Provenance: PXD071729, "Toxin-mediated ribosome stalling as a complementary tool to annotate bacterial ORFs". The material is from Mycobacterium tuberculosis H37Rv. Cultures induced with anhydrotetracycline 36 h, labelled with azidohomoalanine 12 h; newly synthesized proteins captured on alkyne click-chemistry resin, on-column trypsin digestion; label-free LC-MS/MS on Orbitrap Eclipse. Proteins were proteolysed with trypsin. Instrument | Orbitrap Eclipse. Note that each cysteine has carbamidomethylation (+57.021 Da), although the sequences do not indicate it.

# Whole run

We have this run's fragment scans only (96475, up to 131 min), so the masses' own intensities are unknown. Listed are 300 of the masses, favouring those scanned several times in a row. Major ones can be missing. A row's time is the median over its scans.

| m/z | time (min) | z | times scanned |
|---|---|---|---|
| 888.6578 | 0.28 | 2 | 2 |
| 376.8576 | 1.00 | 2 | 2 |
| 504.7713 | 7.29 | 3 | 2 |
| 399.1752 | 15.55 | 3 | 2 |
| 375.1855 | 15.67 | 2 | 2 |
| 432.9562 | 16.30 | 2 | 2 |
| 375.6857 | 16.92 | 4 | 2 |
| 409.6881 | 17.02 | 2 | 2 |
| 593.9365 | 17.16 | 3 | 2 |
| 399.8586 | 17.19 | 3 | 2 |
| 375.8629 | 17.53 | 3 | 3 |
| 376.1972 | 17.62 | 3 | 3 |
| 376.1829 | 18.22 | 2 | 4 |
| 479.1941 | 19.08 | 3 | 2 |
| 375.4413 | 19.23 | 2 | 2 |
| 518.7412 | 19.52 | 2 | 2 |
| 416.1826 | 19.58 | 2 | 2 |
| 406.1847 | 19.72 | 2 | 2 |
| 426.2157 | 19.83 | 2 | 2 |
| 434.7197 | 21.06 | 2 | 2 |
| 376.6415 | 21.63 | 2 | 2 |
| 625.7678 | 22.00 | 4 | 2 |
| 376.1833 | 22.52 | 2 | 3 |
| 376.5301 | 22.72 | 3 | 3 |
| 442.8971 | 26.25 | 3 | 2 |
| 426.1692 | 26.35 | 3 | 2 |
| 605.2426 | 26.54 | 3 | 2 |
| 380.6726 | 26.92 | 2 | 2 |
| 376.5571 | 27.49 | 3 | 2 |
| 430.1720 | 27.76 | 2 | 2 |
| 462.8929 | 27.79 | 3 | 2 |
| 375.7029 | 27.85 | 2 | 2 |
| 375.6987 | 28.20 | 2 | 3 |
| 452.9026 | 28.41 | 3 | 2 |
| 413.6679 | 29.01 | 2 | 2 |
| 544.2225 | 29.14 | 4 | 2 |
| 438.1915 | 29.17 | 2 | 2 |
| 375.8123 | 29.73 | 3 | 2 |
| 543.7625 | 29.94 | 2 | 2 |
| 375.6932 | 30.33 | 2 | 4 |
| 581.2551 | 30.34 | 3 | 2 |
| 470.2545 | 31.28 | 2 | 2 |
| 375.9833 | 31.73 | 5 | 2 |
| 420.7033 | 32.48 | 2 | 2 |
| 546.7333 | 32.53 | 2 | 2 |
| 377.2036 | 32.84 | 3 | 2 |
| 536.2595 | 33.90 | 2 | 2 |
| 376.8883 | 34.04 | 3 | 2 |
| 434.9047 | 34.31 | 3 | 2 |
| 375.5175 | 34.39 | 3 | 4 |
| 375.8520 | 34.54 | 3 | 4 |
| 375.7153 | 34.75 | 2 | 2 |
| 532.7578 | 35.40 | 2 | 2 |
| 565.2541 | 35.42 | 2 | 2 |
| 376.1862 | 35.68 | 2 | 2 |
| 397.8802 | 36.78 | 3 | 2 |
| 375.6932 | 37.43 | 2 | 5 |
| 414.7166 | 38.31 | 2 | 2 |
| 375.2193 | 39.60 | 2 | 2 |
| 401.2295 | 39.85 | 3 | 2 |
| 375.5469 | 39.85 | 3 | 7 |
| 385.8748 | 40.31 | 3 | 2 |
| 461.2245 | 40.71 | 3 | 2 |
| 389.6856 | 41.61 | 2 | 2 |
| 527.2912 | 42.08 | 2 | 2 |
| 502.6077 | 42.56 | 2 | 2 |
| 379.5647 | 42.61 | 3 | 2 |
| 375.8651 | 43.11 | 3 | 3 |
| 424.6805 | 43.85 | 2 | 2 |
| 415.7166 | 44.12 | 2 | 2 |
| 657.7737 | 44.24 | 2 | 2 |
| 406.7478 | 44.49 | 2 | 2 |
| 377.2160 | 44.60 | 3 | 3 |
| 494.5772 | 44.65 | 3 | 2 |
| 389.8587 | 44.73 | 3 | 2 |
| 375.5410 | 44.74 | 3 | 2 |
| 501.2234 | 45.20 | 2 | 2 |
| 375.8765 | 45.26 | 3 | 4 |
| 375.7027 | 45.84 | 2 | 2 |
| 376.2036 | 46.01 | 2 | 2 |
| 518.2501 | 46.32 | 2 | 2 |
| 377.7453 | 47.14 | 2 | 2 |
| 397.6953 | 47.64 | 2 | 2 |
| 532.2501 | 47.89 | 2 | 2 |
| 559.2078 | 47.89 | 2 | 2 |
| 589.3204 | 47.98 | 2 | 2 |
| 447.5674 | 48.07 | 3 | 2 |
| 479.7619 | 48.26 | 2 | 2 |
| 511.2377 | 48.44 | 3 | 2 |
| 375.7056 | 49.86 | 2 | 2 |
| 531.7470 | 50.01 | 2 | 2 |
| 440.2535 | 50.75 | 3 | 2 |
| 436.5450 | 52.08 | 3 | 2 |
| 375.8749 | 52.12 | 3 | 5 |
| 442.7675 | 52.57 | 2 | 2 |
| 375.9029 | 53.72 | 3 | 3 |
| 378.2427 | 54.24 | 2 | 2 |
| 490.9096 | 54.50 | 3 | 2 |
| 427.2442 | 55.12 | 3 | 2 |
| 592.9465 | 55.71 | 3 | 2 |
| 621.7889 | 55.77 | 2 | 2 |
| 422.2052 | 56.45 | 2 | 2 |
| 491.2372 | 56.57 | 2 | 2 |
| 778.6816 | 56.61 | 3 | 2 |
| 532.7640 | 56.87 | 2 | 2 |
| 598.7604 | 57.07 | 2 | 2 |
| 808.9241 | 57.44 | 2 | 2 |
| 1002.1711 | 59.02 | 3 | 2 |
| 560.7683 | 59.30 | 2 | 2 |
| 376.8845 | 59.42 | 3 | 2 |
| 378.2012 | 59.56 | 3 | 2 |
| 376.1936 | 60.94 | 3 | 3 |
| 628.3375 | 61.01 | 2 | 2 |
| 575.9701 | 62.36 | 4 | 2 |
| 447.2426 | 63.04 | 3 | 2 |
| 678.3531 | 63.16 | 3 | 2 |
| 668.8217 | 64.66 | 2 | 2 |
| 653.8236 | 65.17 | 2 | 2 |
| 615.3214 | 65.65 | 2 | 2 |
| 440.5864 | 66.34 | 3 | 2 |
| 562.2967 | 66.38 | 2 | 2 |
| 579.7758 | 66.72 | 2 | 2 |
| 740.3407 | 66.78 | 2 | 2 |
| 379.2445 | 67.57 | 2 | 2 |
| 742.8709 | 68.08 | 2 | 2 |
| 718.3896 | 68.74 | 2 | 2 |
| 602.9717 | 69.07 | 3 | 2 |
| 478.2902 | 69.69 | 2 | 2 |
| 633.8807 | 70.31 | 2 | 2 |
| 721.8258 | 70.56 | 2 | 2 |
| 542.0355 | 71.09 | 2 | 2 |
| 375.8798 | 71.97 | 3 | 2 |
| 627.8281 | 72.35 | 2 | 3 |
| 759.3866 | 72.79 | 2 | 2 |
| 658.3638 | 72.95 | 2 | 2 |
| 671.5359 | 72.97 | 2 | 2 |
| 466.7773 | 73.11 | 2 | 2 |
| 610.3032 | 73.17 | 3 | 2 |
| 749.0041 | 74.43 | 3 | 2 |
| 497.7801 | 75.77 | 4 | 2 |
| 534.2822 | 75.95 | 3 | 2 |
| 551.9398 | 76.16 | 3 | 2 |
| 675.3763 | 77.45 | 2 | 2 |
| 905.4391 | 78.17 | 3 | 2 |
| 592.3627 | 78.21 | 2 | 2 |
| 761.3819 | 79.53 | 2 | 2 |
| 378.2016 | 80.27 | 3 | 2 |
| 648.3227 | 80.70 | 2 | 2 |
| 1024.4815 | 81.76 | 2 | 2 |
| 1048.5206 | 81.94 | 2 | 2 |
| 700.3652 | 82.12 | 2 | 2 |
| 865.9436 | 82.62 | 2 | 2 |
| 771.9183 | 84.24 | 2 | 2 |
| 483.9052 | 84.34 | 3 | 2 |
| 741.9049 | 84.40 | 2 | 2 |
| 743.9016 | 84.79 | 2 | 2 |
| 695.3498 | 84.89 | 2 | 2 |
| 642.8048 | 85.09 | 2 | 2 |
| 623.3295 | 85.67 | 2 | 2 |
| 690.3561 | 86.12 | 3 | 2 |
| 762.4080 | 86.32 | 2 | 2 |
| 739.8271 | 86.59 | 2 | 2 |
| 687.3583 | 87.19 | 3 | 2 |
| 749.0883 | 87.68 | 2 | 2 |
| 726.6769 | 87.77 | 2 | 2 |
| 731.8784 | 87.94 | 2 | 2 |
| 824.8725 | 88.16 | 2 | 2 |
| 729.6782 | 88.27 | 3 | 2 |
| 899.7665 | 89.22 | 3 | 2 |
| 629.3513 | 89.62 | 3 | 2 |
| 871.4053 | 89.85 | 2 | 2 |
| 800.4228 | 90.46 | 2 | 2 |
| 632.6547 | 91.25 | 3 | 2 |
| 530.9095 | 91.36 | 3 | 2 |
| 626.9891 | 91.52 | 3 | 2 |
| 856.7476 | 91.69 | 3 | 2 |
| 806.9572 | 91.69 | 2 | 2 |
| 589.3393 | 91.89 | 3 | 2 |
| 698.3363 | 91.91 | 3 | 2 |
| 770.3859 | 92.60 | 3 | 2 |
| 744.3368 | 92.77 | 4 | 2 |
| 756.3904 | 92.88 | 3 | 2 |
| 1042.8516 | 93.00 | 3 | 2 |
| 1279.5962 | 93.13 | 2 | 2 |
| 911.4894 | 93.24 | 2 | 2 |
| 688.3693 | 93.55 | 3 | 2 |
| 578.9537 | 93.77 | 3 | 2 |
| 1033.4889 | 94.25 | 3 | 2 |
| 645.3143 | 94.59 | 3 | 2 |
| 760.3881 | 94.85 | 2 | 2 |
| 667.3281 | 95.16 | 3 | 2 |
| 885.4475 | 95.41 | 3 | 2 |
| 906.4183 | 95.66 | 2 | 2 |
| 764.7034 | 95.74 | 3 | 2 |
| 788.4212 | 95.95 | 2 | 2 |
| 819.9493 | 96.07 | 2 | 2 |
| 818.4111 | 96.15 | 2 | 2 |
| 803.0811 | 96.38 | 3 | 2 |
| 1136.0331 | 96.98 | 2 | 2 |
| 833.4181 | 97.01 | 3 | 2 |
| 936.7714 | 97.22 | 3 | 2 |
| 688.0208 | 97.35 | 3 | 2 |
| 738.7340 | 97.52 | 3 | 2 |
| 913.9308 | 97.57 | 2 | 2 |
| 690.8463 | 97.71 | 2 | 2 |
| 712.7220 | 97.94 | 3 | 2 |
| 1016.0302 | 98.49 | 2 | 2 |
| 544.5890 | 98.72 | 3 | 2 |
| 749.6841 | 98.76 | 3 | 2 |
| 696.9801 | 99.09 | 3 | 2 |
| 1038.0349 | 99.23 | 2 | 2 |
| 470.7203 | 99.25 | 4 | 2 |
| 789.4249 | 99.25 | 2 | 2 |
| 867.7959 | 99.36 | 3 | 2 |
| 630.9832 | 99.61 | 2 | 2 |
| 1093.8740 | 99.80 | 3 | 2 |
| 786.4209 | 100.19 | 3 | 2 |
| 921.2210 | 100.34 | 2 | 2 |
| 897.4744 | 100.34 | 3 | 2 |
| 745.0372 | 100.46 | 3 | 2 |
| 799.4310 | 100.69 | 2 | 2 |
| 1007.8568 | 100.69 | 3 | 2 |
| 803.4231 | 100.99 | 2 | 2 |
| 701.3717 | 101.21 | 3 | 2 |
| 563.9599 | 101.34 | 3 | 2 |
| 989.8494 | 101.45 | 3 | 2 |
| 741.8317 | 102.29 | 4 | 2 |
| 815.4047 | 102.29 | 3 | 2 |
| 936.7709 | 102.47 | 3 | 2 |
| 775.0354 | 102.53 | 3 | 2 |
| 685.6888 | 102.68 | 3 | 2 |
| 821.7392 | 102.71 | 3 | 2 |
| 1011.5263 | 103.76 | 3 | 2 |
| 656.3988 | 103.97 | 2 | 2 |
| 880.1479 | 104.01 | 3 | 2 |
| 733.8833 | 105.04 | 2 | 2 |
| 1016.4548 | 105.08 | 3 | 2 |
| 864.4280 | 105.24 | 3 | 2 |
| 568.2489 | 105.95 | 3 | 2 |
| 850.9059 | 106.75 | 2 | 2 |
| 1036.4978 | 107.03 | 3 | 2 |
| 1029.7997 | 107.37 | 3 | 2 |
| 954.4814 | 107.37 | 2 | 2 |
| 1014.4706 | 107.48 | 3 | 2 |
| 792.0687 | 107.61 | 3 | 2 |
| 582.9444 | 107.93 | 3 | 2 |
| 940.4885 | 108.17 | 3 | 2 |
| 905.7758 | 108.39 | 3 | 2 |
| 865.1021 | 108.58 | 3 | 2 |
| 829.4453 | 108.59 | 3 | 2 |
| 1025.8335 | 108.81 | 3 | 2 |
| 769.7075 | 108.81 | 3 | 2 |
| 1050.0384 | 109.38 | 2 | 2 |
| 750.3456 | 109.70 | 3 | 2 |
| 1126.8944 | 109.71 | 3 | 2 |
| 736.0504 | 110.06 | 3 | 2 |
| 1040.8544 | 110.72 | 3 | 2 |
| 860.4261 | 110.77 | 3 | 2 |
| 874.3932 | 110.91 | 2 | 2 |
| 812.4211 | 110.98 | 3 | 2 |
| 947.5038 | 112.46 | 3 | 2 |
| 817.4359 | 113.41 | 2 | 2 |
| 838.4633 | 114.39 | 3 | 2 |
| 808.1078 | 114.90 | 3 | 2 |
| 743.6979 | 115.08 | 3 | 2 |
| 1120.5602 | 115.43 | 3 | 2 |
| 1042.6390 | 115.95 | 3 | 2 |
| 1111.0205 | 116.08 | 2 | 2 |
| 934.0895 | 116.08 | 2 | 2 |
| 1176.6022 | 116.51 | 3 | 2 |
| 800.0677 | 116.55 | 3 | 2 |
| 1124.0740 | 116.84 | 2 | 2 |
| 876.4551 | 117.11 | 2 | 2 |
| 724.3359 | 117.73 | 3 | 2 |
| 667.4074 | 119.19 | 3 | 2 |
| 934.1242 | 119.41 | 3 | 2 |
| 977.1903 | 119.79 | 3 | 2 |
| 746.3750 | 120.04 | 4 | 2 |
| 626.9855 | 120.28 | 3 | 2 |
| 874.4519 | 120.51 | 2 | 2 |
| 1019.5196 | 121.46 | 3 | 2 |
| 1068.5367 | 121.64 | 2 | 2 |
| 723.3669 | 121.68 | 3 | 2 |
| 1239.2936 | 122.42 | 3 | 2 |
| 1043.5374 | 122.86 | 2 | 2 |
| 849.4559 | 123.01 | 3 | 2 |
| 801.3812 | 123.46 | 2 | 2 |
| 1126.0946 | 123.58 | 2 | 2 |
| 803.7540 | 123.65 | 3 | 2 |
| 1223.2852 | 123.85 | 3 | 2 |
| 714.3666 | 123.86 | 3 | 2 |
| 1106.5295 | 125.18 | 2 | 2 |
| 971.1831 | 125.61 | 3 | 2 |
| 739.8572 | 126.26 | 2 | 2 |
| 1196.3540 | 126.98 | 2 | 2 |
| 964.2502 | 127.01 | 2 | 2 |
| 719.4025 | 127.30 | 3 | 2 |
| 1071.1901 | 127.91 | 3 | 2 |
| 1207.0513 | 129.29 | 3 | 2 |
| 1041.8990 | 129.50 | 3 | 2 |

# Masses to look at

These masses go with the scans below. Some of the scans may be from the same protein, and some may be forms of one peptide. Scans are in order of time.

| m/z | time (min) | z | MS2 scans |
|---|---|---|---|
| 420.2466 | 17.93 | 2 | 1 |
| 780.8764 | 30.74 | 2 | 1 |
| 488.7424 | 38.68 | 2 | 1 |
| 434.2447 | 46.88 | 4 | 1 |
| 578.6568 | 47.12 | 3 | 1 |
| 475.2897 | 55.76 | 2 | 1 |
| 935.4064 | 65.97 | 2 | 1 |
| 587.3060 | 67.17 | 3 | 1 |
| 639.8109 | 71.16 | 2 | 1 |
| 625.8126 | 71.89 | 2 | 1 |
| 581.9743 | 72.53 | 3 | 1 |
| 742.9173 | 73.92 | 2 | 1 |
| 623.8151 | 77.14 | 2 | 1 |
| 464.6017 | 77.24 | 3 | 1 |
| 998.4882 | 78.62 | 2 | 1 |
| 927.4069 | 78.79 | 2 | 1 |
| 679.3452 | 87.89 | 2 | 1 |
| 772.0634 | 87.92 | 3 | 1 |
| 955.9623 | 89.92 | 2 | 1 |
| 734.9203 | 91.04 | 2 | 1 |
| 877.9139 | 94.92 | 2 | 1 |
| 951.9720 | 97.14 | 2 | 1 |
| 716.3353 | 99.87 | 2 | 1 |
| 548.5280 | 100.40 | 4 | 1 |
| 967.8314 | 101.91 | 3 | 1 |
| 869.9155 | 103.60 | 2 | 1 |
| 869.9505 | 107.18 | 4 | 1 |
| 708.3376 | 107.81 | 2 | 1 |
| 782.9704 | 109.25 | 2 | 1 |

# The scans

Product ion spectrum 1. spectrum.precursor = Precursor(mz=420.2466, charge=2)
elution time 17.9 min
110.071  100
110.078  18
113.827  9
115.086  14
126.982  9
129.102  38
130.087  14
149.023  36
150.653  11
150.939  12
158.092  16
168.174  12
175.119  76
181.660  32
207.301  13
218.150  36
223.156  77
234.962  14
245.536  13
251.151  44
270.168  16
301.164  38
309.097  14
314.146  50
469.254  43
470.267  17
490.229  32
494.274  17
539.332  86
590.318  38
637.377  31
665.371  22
Ions assigned: y1-17 at 158.092, y1 at 175.119, y5^2 at 270.168, b3 at 301.164, b5 at 469.254, y5 at 539.332, a7 at 637.377, b7 at 665.371
Proposed sequence: SGRPAPVR - 0.30
Source protein: ATPase (Rv1444c, O06815), if the peptide is right

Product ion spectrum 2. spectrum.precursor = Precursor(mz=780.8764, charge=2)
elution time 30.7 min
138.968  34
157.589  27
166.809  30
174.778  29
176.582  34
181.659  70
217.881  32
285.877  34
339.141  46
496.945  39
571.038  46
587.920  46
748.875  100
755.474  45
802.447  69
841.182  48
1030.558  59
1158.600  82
Ions assigned: b4 at 339.141, p-64^2 at 748.875, y8-64 at 802.447, y10-64 at 1030.558
Proposed sequence: GSGHQEVATTM(ox)ATVR - 0.60
Source protein: Pyruvate dehydrogenase E1 component (aceE, P9WIS9), if the peptide is right

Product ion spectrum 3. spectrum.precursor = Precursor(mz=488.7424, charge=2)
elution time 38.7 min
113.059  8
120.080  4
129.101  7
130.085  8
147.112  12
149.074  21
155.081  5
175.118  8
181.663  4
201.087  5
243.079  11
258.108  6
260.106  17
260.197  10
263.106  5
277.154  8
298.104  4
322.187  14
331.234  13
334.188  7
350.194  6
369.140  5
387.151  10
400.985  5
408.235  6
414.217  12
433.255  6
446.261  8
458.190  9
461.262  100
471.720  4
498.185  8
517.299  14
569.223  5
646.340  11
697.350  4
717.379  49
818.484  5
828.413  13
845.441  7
Ions assigned: y1-18 at 129.101, y1-17 at 130.085, y1 at 147.112, int AE at 201.087, b2-17 at 243.079, int ADA at 258.108, b2 at 260.106, y2 at 260.197, y3 at 331.234, int AEAD at 387.151, y8-18^2 at 414.217, y4 at 446.261, y5 at 517.299, y6 at 646.340, y7 at 717.379, y8-17 at 828.413, y8 at 845.441
Proposed sequence: MQAEADALK - 0.99
Source protein: Encapsulin nanocompartment protein Rv1762c (Rv1762c, O06797)

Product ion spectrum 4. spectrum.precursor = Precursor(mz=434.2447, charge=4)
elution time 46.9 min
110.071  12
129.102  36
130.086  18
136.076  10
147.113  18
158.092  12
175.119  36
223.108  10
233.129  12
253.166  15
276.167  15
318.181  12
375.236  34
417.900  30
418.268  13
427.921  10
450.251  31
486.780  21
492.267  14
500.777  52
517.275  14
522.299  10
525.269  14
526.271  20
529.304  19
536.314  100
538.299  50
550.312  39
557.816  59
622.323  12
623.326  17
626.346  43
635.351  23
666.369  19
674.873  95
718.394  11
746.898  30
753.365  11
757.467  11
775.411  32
Ions assigned: imm(H) at 110.071, imm(Y) at 136.076, y1-17 at 158.092, y1 at 175.119, b2-17 at 253.166, y2 at 276.167, y5^2 at 318.181, y3 at 375.236, b9-17^2 at 492.267, b9^2 at 500.777, y4 at 538.299, b10^2 at 550.312, y5 at 635.351
Proposed sequence: LRHPDRPAGVPYVTR - 0.90
Source protein: Pyruvate dehydrogenase E1 component (aceE, P9WIS9)

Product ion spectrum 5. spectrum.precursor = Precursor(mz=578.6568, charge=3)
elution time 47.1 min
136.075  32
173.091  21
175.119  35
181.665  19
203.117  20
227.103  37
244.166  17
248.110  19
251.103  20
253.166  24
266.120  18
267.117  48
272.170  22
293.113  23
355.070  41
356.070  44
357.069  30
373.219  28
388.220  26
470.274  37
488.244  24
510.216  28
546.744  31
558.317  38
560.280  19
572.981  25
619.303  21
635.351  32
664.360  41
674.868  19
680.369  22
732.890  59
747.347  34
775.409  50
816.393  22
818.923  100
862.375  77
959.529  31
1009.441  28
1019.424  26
Ions assigned: imm(Y) at 136.075, y1 at 175.119, b2-17 at 253.166, b6^2 at 388.220, y10^2 at 558.317, p-17^3 at 572.981, y5 at 635.351, y12^2 at 664.360, b12^2 at 680.369, y13^2 at 732.890, y9 at 959.529
Proposed sequence: LRHPDRPAGVPYVTR - 0.99
Source protein: Pyruvate dehydrogenase E1 component (aceE, P9WIS9)
Likely interfering peptide: M(ox)FDQMDTPR/2 at m/z 578.74, with y2 at 272.170, y3 at 373.219, y4 at 488.244, y6 at 747.347, y7 at 862.375, y8 at 1009.441

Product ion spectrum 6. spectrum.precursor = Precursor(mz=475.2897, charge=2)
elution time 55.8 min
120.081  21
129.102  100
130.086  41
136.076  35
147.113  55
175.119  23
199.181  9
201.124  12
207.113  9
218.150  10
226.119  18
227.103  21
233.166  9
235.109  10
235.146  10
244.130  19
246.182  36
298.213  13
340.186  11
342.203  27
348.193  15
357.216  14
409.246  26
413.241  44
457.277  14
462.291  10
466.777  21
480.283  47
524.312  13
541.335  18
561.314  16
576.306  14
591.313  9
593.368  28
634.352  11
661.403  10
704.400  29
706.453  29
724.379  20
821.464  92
Ions assigned: y1-18 at 129.102, y1-17 at 130.086, imm(Y) at 136.076, y1 at 147.113, int AY-28 at 207.113, b2-18 at 226.119, b2-17 at 227.103, int AY at 235.109, b2 at 244.130, y2 at 246.182, int IIA at 298.213, b3-17 at 340.186, int DII at 342.203, int IAY at 348.193, b3 at 357.216, y3 at 409.246, int DIIA at 413.241, p-17^2 at 466.777, y4 at 480.283, b5-17 at 524.312, b5 at 541.335, y5 at 593.368, b6 at 704.400, y6 at 706.453
Proposed sequence: KDIIAYVK - 0.99
Source protein: Cytochrome bc1 complex cytochrome c subunit (qcrC, P9WP35)

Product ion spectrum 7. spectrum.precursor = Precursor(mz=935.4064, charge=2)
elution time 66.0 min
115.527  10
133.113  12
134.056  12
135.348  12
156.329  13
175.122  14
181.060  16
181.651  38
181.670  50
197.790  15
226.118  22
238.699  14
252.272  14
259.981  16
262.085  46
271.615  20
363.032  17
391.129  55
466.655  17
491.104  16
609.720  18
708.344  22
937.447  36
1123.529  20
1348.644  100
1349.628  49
Ions assigned: y1 at 175.122, int PQ at 226.118, b2 at 262.085, b3 at 391.129, y6 at 708.344, y8 at 937.447, y9 at 1123.529, y11 at 1348.644
Proposed sequence: NM(ox)EMPQWTQGNYQAR - 0.99
Source protein: Encapsulin nanocompartment protein Rv1762c (Rv1762c, O06797)

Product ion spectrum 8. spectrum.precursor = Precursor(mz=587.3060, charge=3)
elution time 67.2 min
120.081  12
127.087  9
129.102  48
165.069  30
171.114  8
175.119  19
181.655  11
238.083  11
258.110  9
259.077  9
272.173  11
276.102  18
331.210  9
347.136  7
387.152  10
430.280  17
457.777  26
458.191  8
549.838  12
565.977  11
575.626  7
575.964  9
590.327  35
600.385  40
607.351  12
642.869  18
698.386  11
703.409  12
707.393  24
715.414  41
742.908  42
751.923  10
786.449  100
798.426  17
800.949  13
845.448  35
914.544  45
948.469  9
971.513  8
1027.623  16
Ions assigned: int GI at 171.114, y1 at 175.119, int ADA at 258.110, b2-17 at 259.077, b2 at 276.102, y3 at 331.210, b3 at 347.136, int AEAD at 387.152, y4 at 430.280, y9^2 at 457.777, y11^2 at 549.838, p-64^3 at 565.977, y6 at 600.385, y12^2 at 607.351, y13^2 at 642.869, y7-17 at 698.386, y14^2 at 707.393, y7 at 715.414, y15^2 at 742.908, y8 at 786.449, y16-17^2 at 798.426, y9 at 914.544, y10 at 1027.623
Proposed sequence: M(ox)QAEADALKADGIVGVR - 0.99
Source protein: Encapsulin nanocompartment protein Rv1762c (Rv1762c, O06797)

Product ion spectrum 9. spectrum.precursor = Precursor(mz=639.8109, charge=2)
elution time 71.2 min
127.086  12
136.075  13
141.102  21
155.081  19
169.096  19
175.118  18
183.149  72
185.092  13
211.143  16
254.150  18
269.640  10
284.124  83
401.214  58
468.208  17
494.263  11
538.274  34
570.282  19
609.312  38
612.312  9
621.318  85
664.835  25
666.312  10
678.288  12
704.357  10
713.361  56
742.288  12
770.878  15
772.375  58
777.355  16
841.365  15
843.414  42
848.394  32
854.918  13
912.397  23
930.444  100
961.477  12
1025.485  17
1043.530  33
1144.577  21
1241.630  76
Ions assigned: a2 at 127.086, b2 at 155.081, y1 at 175.118, b3 at 254.150, y5-64 at 678.288, y5 at 742.288, y6-64 at 777.355, y6 at 841.365, y7-64 at 848.394, y7 at 912.397, y8-64 at 961.477, y8 at 1025.485
Proposed sequence: GPVIAVSDW(diox)M(ox)R - 0.40
Source protein: Pyruvate dehydrogenase E1 component (aceE, P9WIS9), if the peptide is right

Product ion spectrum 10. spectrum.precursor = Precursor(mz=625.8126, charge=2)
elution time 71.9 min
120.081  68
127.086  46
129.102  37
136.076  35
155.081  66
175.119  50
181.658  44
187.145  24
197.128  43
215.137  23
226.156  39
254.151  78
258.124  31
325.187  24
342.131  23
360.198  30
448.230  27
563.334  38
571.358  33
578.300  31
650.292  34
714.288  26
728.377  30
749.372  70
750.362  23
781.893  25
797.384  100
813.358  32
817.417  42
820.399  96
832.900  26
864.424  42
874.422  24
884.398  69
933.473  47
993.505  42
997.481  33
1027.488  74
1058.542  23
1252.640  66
Ions assigned: a2 at 127.086, b2 at 155.081, y1 at 175.119, a3 at 226.156, b3 at 254.151, y3-64 at 448.230, y5-64 at 650.292, y5 at 714.288, y6 at 813.358, y7-64 at 820.399, y7 at 884.398, y8 at 997.481
Proposed sequence: GPVIAVSDW(kyn)M(ox)R - 0.85
Source protein: Pyruvate dehydrogenase E1 component (aceE, P9WIS9)

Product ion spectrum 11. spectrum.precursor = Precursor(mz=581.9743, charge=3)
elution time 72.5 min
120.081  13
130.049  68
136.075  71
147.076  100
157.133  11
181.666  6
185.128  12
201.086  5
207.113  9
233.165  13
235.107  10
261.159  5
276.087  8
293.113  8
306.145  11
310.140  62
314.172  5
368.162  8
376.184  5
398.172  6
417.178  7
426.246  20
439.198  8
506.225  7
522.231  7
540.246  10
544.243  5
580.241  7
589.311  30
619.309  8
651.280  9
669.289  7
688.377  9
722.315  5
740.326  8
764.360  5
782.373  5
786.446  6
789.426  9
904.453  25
Ions assigned: y8 at 786.446
Proposed sequence: MQAEADALKADGIVGVR - 0.60
Source protein: Encapsulin nanocompartment protein Rv1762c (Rv1762c, O06797), if the peptide is right
Likely interfering peptide: IAETGFYAYQ/2 at m/z 581.77, with y1 at 147.076, b2 at 185.128, y2 at 310.140, b3 at 314.172, y4 at 544.243, b6 at 619.309, b7 at 782.373

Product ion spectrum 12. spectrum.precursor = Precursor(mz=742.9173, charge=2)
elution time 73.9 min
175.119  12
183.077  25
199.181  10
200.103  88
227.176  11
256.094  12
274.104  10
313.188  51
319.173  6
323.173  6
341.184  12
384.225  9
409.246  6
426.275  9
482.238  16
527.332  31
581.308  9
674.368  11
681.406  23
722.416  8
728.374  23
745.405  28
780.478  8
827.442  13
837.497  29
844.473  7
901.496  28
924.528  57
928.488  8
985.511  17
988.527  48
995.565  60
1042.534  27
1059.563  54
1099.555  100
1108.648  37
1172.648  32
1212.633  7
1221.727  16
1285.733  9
Ions assigned: y1 at 175.119, b2-17 at 183.077, int IL-28 at 199.181, b2 at 200.103, int IL at 227.176, b3 at 313.188, b4-17 at 409.246, b4 at 426.275, y5 at 527.332, y6 at 674.368, y7-64 at 681.406, b8-18 at 722.416, y7-17 at 728.374, y7 at 745.405, y8-64 at 780.478, y8-17 at 827.442, y9-64 at 837.497, y8 at 844.473, y9 at 901.496, y10-64 at 924.528, y10 at 988.527, y11-64 at 995.565, y11-17 at 1042.534, y11 at 1059.563, y12-64 at 1108.648, y12 at 1172.648, y13-64 at 1221.727, y13 at 1285.733
Proposed sequence: AQILASGVAM(ox)PAALR - 0.99
Source protein: Pyruvate dehydrogenase E1 component (aceE, P9WIS9)
Likely interfering peptide: EGSIGGGTVFVYSGR/2 at m/z 743.37, with b3 at 274.104, y3 at 319.173, y4 at 482.238, y5 at 581.308, y8 at 928.488, y9 at 985.511, y11 at 1099.555, y12 at 1212.633

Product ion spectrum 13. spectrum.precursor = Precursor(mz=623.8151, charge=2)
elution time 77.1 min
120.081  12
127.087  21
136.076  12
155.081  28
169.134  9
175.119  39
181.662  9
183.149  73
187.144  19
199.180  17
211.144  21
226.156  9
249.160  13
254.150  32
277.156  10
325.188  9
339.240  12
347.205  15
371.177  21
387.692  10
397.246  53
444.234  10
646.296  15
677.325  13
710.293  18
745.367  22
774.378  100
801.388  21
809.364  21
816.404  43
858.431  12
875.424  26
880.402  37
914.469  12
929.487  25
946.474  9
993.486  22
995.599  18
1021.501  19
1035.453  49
Against scan 10, this peptide measures about 3.99 Da lighter. Shared peaks include scan 10's b2, b3 and y1. Moved by the same mass: that scan's y5 to 710.293, y6 to 809.364, y7 to 880.402, y8 to 993.486.
Ions assigned: a2 at 127.087, b2 at 155.081, y1 at 175.119, a3 at 226.156, b3 at 254.150, y3-64 at 444.234, y5-64 at 646.296, y5 at 710.293, y6-64 at 745.367, y6 at 809.364, y7-64 at 816.404, y7 at 880.402, y8-64 at 929.487, y8 at 993.486
Proposed sequence: GPVIAVSDWM(ox)R - 0.99
Source protein: Pyruvate dehydrogenase E1 component (aceE, P9WIS9)

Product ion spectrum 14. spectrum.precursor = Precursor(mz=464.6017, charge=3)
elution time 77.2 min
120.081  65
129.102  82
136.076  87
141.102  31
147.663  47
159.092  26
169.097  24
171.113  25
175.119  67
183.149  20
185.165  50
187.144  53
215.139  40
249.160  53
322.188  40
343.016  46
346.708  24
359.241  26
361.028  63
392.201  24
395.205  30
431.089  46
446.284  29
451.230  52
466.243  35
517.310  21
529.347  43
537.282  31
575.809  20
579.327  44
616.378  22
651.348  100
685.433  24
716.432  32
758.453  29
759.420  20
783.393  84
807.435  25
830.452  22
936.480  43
Ions assigned: imm(F) at 120.081, y1 at 175.119, y2 at 322.188, y5^2 at 346.708, y3 at 451.230, y9^2 at 575.809, y4 at 579.327, y6 at 807.435, y7 at 936.480
Proposed sequence: KLTLEDLKEFR - 0.99
Source protein: Pyruvate dehydrogenase E1 component (aceE, P9WIS9)

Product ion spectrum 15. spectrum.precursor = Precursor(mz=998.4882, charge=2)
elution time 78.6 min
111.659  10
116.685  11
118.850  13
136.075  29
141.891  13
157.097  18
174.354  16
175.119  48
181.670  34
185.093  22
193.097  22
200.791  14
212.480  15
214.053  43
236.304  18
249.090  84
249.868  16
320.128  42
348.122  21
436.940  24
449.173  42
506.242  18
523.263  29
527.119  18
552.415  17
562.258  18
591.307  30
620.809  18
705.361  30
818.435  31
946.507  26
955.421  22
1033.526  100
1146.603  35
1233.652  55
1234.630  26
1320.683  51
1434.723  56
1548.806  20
Ions assigned: y1 at 175.119, b2-64 at 185.093, b2 at 249.090, b3 at 320.128, int M(ox)AE at 348.122, b4 at 449.173, b5 at 562.258, y5 at 591.307, y6 at 705.361, y7 at 818.435, y8 at 946.507, y9 at 1033.526, y10 at 1146.603, y11 at 1233.652, y12 at 1320.683, y13 at 1434.723
Proposed sequence: TM(ox)AELNSSLSQLNSTVER - 0.99
Source protein: ATPase (Rv1444c, O06815)

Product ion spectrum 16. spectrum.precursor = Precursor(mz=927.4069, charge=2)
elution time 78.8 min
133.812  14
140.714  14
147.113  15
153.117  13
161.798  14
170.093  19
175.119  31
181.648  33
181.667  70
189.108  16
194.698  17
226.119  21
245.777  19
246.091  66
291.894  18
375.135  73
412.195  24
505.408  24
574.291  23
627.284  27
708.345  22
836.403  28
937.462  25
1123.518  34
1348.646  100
Relative to scan 7, the neutral mass is about 16.00 Da lighter. The peaks in common include scan 7's y1, y6, y8, y9 and y11. Shifted by that mass: that scan's b2 to 246.091, b3 to 375.135.
Ions assigned: y1 at 175.119, int PQ at 226.119, b2 at 246.091, b3 at 375.135, y6 at 708.345, y7 at 836.403, y8 at 937.462, y9 at 1123.518, y11 at 1348.646
Proposed sequence: NMEMPQWTQGNYQAR - 0.99
Source protein: Encapsulin nanocompartment protein Rv1762c (Rv1762c, O06797)

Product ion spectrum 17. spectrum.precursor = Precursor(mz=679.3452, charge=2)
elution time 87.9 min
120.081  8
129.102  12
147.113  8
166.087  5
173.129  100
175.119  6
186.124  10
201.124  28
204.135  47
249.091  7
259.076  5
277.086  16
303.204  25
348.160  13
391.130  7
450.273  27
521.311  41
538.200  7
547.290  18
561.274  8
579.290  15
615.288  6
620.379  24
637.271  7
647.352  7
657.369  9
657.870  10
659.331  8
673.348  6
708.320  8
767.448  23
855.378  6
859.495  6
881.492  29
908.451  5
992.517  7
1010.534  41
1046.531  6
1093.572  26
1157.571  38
Ions assigned: no ion series assigned
Proposed sequence: unassigned

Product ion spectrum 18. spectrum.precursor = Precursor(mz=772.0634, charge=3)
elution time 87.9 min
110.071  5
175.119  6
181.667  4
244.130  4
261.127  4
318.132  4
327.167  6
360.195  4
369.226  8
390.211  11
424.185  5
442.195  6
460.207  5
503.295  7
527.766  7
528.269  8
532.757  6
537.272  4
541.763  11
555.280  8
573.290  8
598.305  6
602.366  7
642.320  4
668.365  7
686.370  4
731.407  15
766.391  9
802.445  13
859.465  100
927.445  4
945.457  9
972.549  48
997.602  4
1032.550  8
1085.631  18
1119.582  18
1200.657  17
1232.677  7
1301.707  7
Ions assigned: imm(H) at 110.071, y1 at 175.119, b10-18^2 at 532.757, b10^2 at 541.763, b11^2 at 598.305, p-17^3 at 766.391, b9-18 at 927.445, b9 at 945.457, y9 at 1032.550, y10 at 1119.582, y11 at 1232.677
Proposed sequence: RPNGQAFSSHLSGQDMVTLLR - 0.90
Source protein: Encapsulin nanocompartment protein Rv1762c (Rv1762c, O06797)
Likely interfering peptide: AATTDLLGAEVIGSAR/2 at m/z 772.92, with b3 at 244.130, y4 at 390.211, b5 at 460.207, y5 at 503.295, b6 at 573.290, y6 at 602.366, b7 at 686.370, y7 at 731.407, y8 at 802.445, y9 at 859.465, y10 at 972.549, y11 at 1085.631, y12 at 1200.657, y13 at 1301.707

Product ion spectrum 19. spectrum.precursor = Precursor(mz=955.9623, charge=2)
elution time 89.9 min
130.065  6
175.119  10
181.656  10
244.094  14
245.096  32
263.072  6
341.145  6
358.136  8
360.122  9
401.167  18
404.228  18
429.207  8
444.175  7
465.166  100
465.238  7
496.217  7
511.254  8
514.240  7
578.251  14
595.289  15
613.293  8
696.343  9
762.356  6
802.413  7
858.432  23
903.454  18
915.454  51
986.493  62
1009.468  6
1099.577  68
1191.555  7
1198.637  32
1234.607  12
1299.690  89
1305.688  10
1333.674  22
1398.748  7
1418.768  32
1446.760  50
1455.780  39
Ions assigned: int PM(ox)D at 360.122, y4-64 at 401.167, y4 at 465.166, y5 at 578.251, b8 at 802.413, b9 at 903.454, b12 at 1234.607, a13 at 1305.688, b13 at 1333.674, a14 at 1418.768, b14 at 1446.760
Proposed sequence: RTGSGETITPSFVLPM(ox)DS - 0.90
Source protein: Encapsulin nanocompartment protein Rv1762c (Rv1762c, O06797)
Likely interfering peptide: GGADGVGVTVIAGPLEDTGAR/2 at m/z 956.49, with y1 at 175.119, b5 at 358.136, y4 at 404.228, b8 at 613.293, y8 at 858.432, y9 at 915.454, y10 at 986.493, y11 at 1099.577, y12 at 1198.637, y13 at 1299.690, y15 at 1455.780

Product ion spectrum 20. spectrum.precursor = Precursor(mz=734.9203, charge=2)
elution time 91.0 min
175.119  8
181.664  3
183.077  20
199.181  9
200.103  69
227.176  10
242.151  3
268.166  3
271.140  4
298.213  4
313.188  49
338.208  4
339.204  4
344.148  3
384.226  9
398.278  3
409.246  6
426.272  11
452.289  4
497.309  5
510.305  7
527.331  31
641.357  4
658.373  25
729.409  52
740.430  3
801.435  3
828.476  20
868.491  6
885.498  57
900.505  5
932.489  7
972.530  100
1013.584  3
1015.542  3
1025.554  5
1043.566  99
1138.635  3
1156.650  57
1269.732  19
Compared with scan 12, the neutral mass is about 15.99 Da lighter. Recurring here: that scan's b2, b3, b4, y1 and y5. Moved by the same mass: that scan's y6 to 658.373, y7 to 729.409, y8 to 828.476, y9 to 885.498, y10 to 972.530.
Ions assigned: y1 at 175.119, b2-17 at 183.077, int IL-28 at 199.181, b2 at 200.103, int IL at 227.176, int QI at 242.151, int ILA at 298.213, b3 at 313.188, a4 at 398.278, b4-17 at 409.246, b4 at 426.272, b5 at 497.309, y5-17 at 510.305, y5 at 527.331, b7 at 641.357, y6 at 658.373, y7 at 729.409, b8 at 740.430, y8 at 828.476, y9 at 885.498, y10 at 972.530, y11-18 at 1025.554, y11 at 1043.566, y12-18 at 1138.635, y12 at 1156.650, y13 at 1269.732
Proposed sequence: AQILASGVAMPAALR - 0.99
Source protein: Pyruvate dehydrogenase E1 component (aceE, P9WIS9)

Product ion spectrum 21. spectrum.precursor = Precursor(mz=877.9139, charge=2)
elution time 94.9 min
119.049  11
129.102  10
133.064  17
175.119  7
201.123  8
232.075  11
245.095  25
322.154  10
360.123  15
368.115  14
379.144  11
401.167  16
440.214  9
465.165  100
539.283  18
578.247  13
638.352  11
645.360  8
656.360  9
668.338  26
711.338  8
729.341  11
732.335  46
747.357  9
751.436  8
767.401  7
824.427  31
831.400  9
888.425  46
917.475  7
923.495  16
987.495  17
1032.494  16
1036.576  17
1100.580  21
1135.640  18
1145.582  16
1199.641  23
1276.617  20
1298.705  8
Against scan 19, the neutral mass is about 156.10 Da lighter. Recurring here: that scan's y4 and y5. Shifted by that mass: that scan's b9 to 747.357 (b8 here).
Ions assigned: int PM(ox)D at 360.123, y3 at 368.115, y4-64 at 401.167, y4 at 465.165, y5 at 578.247, b8-18 at 729.341, b8 at 747.357
Proposed sequence: TGSGETITPSFVLPM(ox)DS - 0.90; else ACFVMLDEETQALAR with an M+1 precursor - 0.10
Source protein: Encapsulin nanocompartment protein Rv1762c (Rv1762c, O06797)
Likely interfering peptide: DLAGTVVLVGVPTPDM(ox)R/2 at m/z 878.47, with y1 at 175.119, y2 at 322.154, b7 at 656.360, y6 at 732.335, y7 at 831.400, y8 at 888.425, y9 at 987.495, y10 at 1100.580, y11 at 1199.641, y12 at 1298.705

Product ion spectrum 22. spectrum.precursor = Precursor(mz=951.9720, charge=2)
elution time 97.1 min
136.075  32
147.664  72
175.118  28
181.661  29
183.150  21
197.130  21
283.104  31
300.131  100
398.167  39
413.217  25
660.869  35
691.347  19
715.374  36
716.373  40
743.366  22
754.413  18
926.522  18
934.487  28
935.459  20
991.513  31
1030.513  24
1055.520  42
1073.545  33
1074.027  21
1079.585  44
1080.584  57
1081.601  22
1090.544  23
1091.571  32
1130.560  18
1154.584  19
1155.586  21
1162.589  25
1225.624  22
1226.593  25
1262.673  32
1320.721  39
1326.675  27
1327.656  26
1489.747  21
Ions assigned: imm(Y) at 136.075, b3-17 at 283.104, b3 at 300.131, b4 at 413.217, y6 at 754.413, y9-64 at 991.513, y9 at 1055.520, y10 at 1154.584, y10 M+1 at 1155.586, y11 at 1225.624, y12-64 at 1262.673, y12 at 1326.675, y13 at 1489.747
Proposed sequence: NGQLYTAVDADLM(ox)LAYK with an M+1 precursor - 0.90
Source protein: Pyruvate dehydrogenase E1 component (aceE, P9WIS9)

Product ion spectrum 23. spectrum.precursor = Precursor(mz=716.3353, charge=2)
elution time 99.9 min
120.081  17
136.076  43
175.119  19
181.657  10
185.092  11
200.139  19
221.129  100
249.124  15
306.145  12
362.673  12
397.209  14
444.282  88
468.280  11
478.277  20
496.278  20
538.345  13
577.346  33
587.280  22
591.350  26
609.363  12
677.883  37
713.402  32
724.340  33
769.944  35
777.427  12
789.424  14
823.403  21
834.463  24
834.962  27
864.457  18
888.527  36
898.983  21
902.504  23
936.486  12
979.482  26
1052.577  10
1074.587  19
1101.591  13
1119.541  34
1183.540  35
Ions assigned: imm(F) at 120.081, a2 at 221.129, b2 at 249.124, b3 at 306.145, y4 at 444.282, y5 at 591.350, y6 at 777.427, y7 at 864.457, y8 at 979.482, y10-64 at 1119.541, y10 at 1183.540
Proposed sequence: TFGM(ox)DSWFPSLK - 0.99
Source protein: Pyruvate dehydrogenase E1 component (aceE, P9WIS9)

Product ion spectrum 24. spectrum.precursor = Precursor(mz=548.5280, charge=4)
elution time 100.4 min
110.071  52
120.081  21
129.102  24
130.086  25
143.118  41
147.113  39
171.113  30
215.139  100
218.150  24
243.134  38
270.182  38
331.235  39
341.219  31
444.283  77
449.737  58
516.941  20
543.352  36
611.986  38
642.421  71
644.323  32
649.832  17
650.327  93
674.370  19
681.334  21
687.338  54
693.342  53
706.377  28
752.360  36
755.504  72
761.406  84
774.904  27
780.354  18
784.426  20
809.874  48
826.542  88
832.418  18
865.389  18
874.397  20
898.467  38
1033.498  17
Ions assigned: imm(H) at 110.071, y1-18 at 129.102, y1-17 at 130.086, y1 at 147.113, a2 at 215.139, y2 at 218.150, b2 at 243.134, y3 at 331.235, y8^2 at 449.737, y14^3 at 516.941, y17^3 at 611.986, y12^2 at 649.832, y18^3 at 650.327, y6 at 674.370, y19^3 at 693.342, y13^2 at 706.377, a7 at 752.360, y7 at 761.406, y14^2 at 774.904, b7 at 780.354, y15^2 at 832.418, y8 at 898.467
Proposed sequence: LEDGLDHLEGTLHSLDDLAK - 0.99
Source protein: ATPase (Rv1444c, O06815)
Likely interfering peptide: GLVALVVPSLK/2 at m/z 548.36, with b2 at 171.113, b3 at 270.182, b4 at 341.219, y4 at 444.283, y5 at 543.352, y6 at 642.421, y7 at 755.504, y8 at 826.542

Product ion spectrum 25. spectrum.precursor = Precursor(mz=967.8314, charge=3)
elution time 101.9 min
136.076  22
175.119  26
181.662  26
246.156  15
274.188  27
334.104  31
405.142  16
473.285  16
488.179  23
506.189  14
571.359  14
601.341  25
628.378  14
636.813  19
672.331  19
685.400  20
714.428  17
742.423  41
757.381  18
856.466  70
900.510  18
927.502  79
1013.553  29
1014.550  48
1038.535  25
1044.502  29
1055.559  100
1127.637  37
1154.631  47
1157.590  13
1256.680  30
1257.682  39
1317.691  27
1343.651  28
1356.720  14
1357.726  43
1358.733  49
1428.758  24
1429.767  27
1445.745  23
Ions assigned: imm(Y) at 136.076, y1 at 175.119, y2 at 274.188, y5 at 571.359, b5 at 601.341, y6 at 628.378, b11^2 at 636.813, b12^2 at 672.331, y7 at 685.400, y8 at 742.423, b14^2 at 757.381, y9 at 856.466, y10 at 927.502, y11-17 at 1038.535, b9 at 1044.502, y11 at 1055.559, y12 at 1154.631, b10 at 1157.590, y13 at 1317.691, b12 at 1343.651, y15 at 1445.745
Proposed sequence: KDPIFDEAQIDAIGAYVQANGGGPTVVR - 0.99
Source protein: Cytochrome bc1 complex cytochrome c subunit (qcrC, P9WP35)

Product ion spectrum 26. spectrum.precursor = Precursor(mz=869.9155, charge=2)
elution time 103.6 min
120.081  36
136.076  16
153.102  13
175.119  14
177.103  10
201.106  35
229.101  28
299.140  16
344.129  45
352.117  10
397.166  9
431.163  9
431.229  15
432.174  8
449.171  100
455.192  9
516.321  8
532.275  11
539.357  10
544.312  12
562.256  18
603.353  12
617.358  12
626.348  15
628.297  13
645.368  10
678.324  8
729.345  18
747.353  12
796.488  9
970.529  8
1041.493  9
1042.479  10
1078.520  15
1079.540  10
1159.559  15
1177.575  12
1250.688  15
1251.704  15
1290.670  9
Compared with scan 21, this peptide measures about 16.00 Da lighter. Shared peaks include that scan's b8. Moved by the same mass: scan 21's y3 to 352.117, y4 to 449.171, y5 to 562.256.
Ions assigned: imm(F) at 120.081, int PM-28 at 201.106, int PM at 229.101, int PMD at 344.129, y3 at 352.117, y4-18 at 431.163, int PSFV at 431.229, b5 at 432.174, y4 at 449.171, int PSFVL at 544.312, y5 at 562.256, b7-18 at 628.297, b8-18 at 729.345, b8 at 747.353, b12-18 at 1159.559, b12 at 1177.575, b13 at 1290.670
Proposed sequence: TGSGETITPSFVLPMDS - 0.90
Source protein: Encapsulin nanocompartment protein Rv1762c (Rv1762c, O06797)

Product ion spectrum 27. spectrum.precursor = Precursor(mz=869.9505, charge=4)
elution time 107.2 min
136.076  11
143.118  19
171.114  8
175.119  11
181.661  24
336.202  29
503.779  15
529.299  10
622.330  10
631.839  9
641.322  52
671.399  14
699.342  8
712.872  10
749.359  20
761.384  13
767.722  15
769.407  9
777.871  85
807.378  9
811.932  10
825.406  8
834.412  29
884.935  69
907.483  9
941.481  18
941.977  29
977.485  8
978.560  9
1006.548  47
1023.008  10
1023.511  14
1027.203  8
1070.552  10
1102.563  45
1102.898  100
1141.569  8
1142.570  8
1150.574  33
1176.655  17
Ions assigned: imm(Y) at 136.076, a2 at 143.118, b2 at 171.114, y1 at 175.119, y6^2 at 336.202, y12^2 at 641.322, y6 at 671.399, y14^2 at 749.359, y15^2 at 777.871, y16-18^2 at 825.406, y16^2 at 834.412, y17^2 at 884.935, y18^2 at 941.481, y18^2 M+1 at 941.977, y19^2 at 1023.008, y19^2 M+1 at 1023.511, y28^3 at 1027.203, y30^3 at 1102.563, y30^3 M+1 at 1102.898, y22-18^2 at 1141.569, y22^2 at 1150.574, b10 at 1176.655
Proposed sequence: AVPEQIRPWVPGTYLTLGTDGFGFSDTRPAAR with an M+1 precursor - 0.90
Source protein: Pyruvate dehydrogenase E1 component (aceE, P9WIS9)

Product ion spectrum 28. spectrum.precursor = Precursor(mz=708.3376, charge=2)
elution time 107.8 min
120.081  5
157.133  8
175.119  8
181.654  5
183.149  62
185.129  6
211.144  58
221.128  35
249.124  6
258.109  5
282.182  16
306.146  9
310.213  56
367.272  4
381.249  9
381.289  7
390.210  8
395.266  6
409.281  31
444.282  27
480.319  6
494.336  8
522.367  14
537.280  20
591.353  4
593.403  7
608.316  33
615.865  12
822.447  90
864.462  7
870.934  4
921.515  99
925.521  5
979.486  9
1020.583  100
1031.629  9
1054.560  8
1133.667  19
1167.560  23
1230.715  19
Relative to scan 23, the neutral mass is about 16.00 Da lighter. The peaks in common include that scan's b2, b3, y4, y5, y7 and y8. Moved by the same mass: scan 23's y10 to 1167.560.
Ions assigned: imm(F) at 120.081, a2 at 221.128, b2 at 249.124, b3 at 306.146, y4 at 444.282, y5 at 591.353, y7 at 864.462, y8 at 979.486, y10 at 1167.560
Proposed sequence: TFGMDSWFPSLK - 0.90
Source protein: Pyruvate dehydrogenase E1 component (aceE, P9WIS9)
Likely interfering peptide: IAPIVVLTAFSQR/2 at m/z 707.93, with y1 at 175.119, b2 at 185.129, b3 at 282.182, y3 at 390.210, b4 at 395.266, b5 at 494.336, y4 at 537.280, b6 at 593.403, y5 at 608.316, y7 at 822.447, y8 at 921.515, y9 at 1020.583, y10 at 1133.667, y11 at 1230.715

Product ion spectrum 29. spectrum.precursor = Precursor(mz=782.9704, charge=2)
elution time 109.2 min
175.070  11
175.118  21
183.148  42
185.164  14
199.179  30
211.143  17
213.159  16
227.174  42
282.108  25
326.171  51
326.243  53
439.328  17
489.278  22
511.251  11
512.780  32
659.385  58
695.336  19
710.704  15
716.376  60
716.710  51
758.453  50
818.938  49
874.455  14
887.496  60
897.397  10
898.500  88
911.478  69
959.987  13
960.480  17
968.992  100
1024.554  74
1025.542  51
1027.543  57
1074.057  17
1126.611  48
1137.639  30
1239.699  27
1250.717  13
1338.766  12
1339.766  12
Ions assigned: y1 at 175.118, a2 at 199.179, b2 at 227.174, int VEP at 326.171, b3 at 326.243, b4 at 439.328, y8 at 898.500, y9 at 1027.543, y10 at 1126.611, y11 at 1239.699, y12 at 1338.766, y12 M+1 at 1339.766
Proposed sequence: LIVLVEPVEAIVDR - 0.90
Source protein: ATPase (Rv1444c, O06815)
Likely interfering peptide: DSPLDGQAAEDLLHEVGITVNR/3 at m/z 783.73, with y4 at 489.278, y6 at 659.385, y7 at 758.453, y8 at 887.496, y9 at 1024.554, y10 at 1137.639, y11 at 1250.717

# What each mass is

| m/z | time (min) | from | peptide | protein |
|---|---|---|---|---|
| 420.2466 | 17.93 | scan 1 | SGRPAPVR (only a guess) | ATPase (O06815), if the peptide is right |
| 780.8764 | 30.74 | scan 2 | GSGHQEVATTM(ox)ATVR (uncertain) | aceE, if the peptide is right |
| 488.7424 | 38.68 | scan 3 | MQAEADALK | Rv1762c |
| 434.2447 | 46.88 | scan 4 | LRHPDRPAGVPYVTR | aceE |
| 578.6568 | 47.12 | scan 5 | LRHPDRPAGVPYVTR | aceE |
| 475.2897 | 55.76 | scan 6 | KDIIAYVK | qcrC |
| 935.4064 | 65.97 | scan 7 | NM(ox)EMPQWTQGNYQAR | Rv1762c |
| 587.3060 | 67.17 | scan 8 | M(ox)QAEADALKADGIVGVR | Rv1762c |
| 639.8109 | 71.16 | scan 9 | GPVIAVSDW(diox)M(ox)R (only a guess) | aceE, if the peptide is right |
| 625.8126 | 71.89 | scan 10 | GPVIAVSDW(kyn)M(ox)R | aceE |
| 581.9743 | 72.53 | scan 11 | MQAEADALKADGIVGVR (uncertain) | Rv1762c, if the peptide is right |
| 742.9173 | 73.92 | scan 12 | AQILASGVAM(ox)PAALR | aceE |
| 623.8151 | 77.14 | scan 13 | GPVIAVSDWM(ox)R | aceE |
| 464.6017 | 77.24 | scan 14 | KLTLEDLKEFR | aceE |
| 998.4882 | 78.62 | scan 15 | TM(ox)AELNSSLSQLNSTVER | ATPase (O06815) |
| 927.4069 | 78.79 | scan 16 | NMEMPQWTQGNYQAR | Rv1762c |
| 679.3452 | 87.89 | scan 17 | unassigned | - |
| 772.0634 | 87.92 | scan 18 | RPNGQAFSSHLSGQDMVTLLR | Rv1762c |
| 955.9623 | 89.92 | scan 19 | RTGSGETITPSFVLPM(ox)DS | Rv1762c |
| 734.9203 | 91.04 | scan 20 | AQILASGVAMPAALR | aceE |
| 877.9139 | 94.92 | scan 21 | TGSGETITPSFVLPM(ox)DS | Rv1762c |
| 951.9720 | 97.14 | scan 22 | NGQLYTAVDADLM(ox)LAYK with an M+1 precursor | aceE |
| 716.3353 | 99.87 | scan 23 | TFGM(ox)DSWFPSLK | aceE |
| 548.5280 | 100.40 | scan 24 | LEDGLDHLEGTLHSLDDLAK | ATPase (O06815) |
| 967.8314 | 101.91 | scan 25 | KDPIFDEAQIDAIGAYVQANGGGPTVVR | qcrC |
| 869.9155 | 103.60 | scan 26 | TGSGETITPSFVLPMDS | Rv1762c |
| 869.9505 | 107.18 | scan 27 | AVPEQIRPWVPGTYLTLGTDGFGFSDTRPAAR with an M+1 precursor | aceE |
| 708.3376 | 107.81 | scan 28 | TFGMDSWFPSLK | aceE |
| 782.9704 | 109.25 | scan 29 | LIVLVEPVEAIVDR | ATPase (O06815) |

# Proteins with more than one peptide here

- Scans 3, 7, 8, 16, 18, 19, 21 and 26: 6 peptides of Encapsulin nanocompartment protein Rv1762c (Rv1762c, O06797). These scans cover residues 83-99, 132-152, 184-198 and 245-262 of its 262 residues. Scan 11 may belong here too.
- Scans 4, 5, 10, 12, 13, 14, 20, 22, 23, 27 and 28: 7 peptides of Pyruvate dehydrogenase E1 component (aceE, P9WIS9). These scans cover residues 441-451, 559-570, 575-591, 762-776, 812-826 and 833-875 of its 930 residues. Scans 2 and 9 may belong here too.
- Scans 6 and 25: 2 peptides of Cytochrome bc1 complex cytochrome c subunit (qcrC, P9WP35). These scans cover residues 120-147 and 229-236 of its 280 residues.
- Scans 15, 24 and 29: 3 peptides of ATPase (Rv1444c, O06815). These scans cover residues 45-82 and 84-97 of its 136 residues. Scan 1 may belong here too.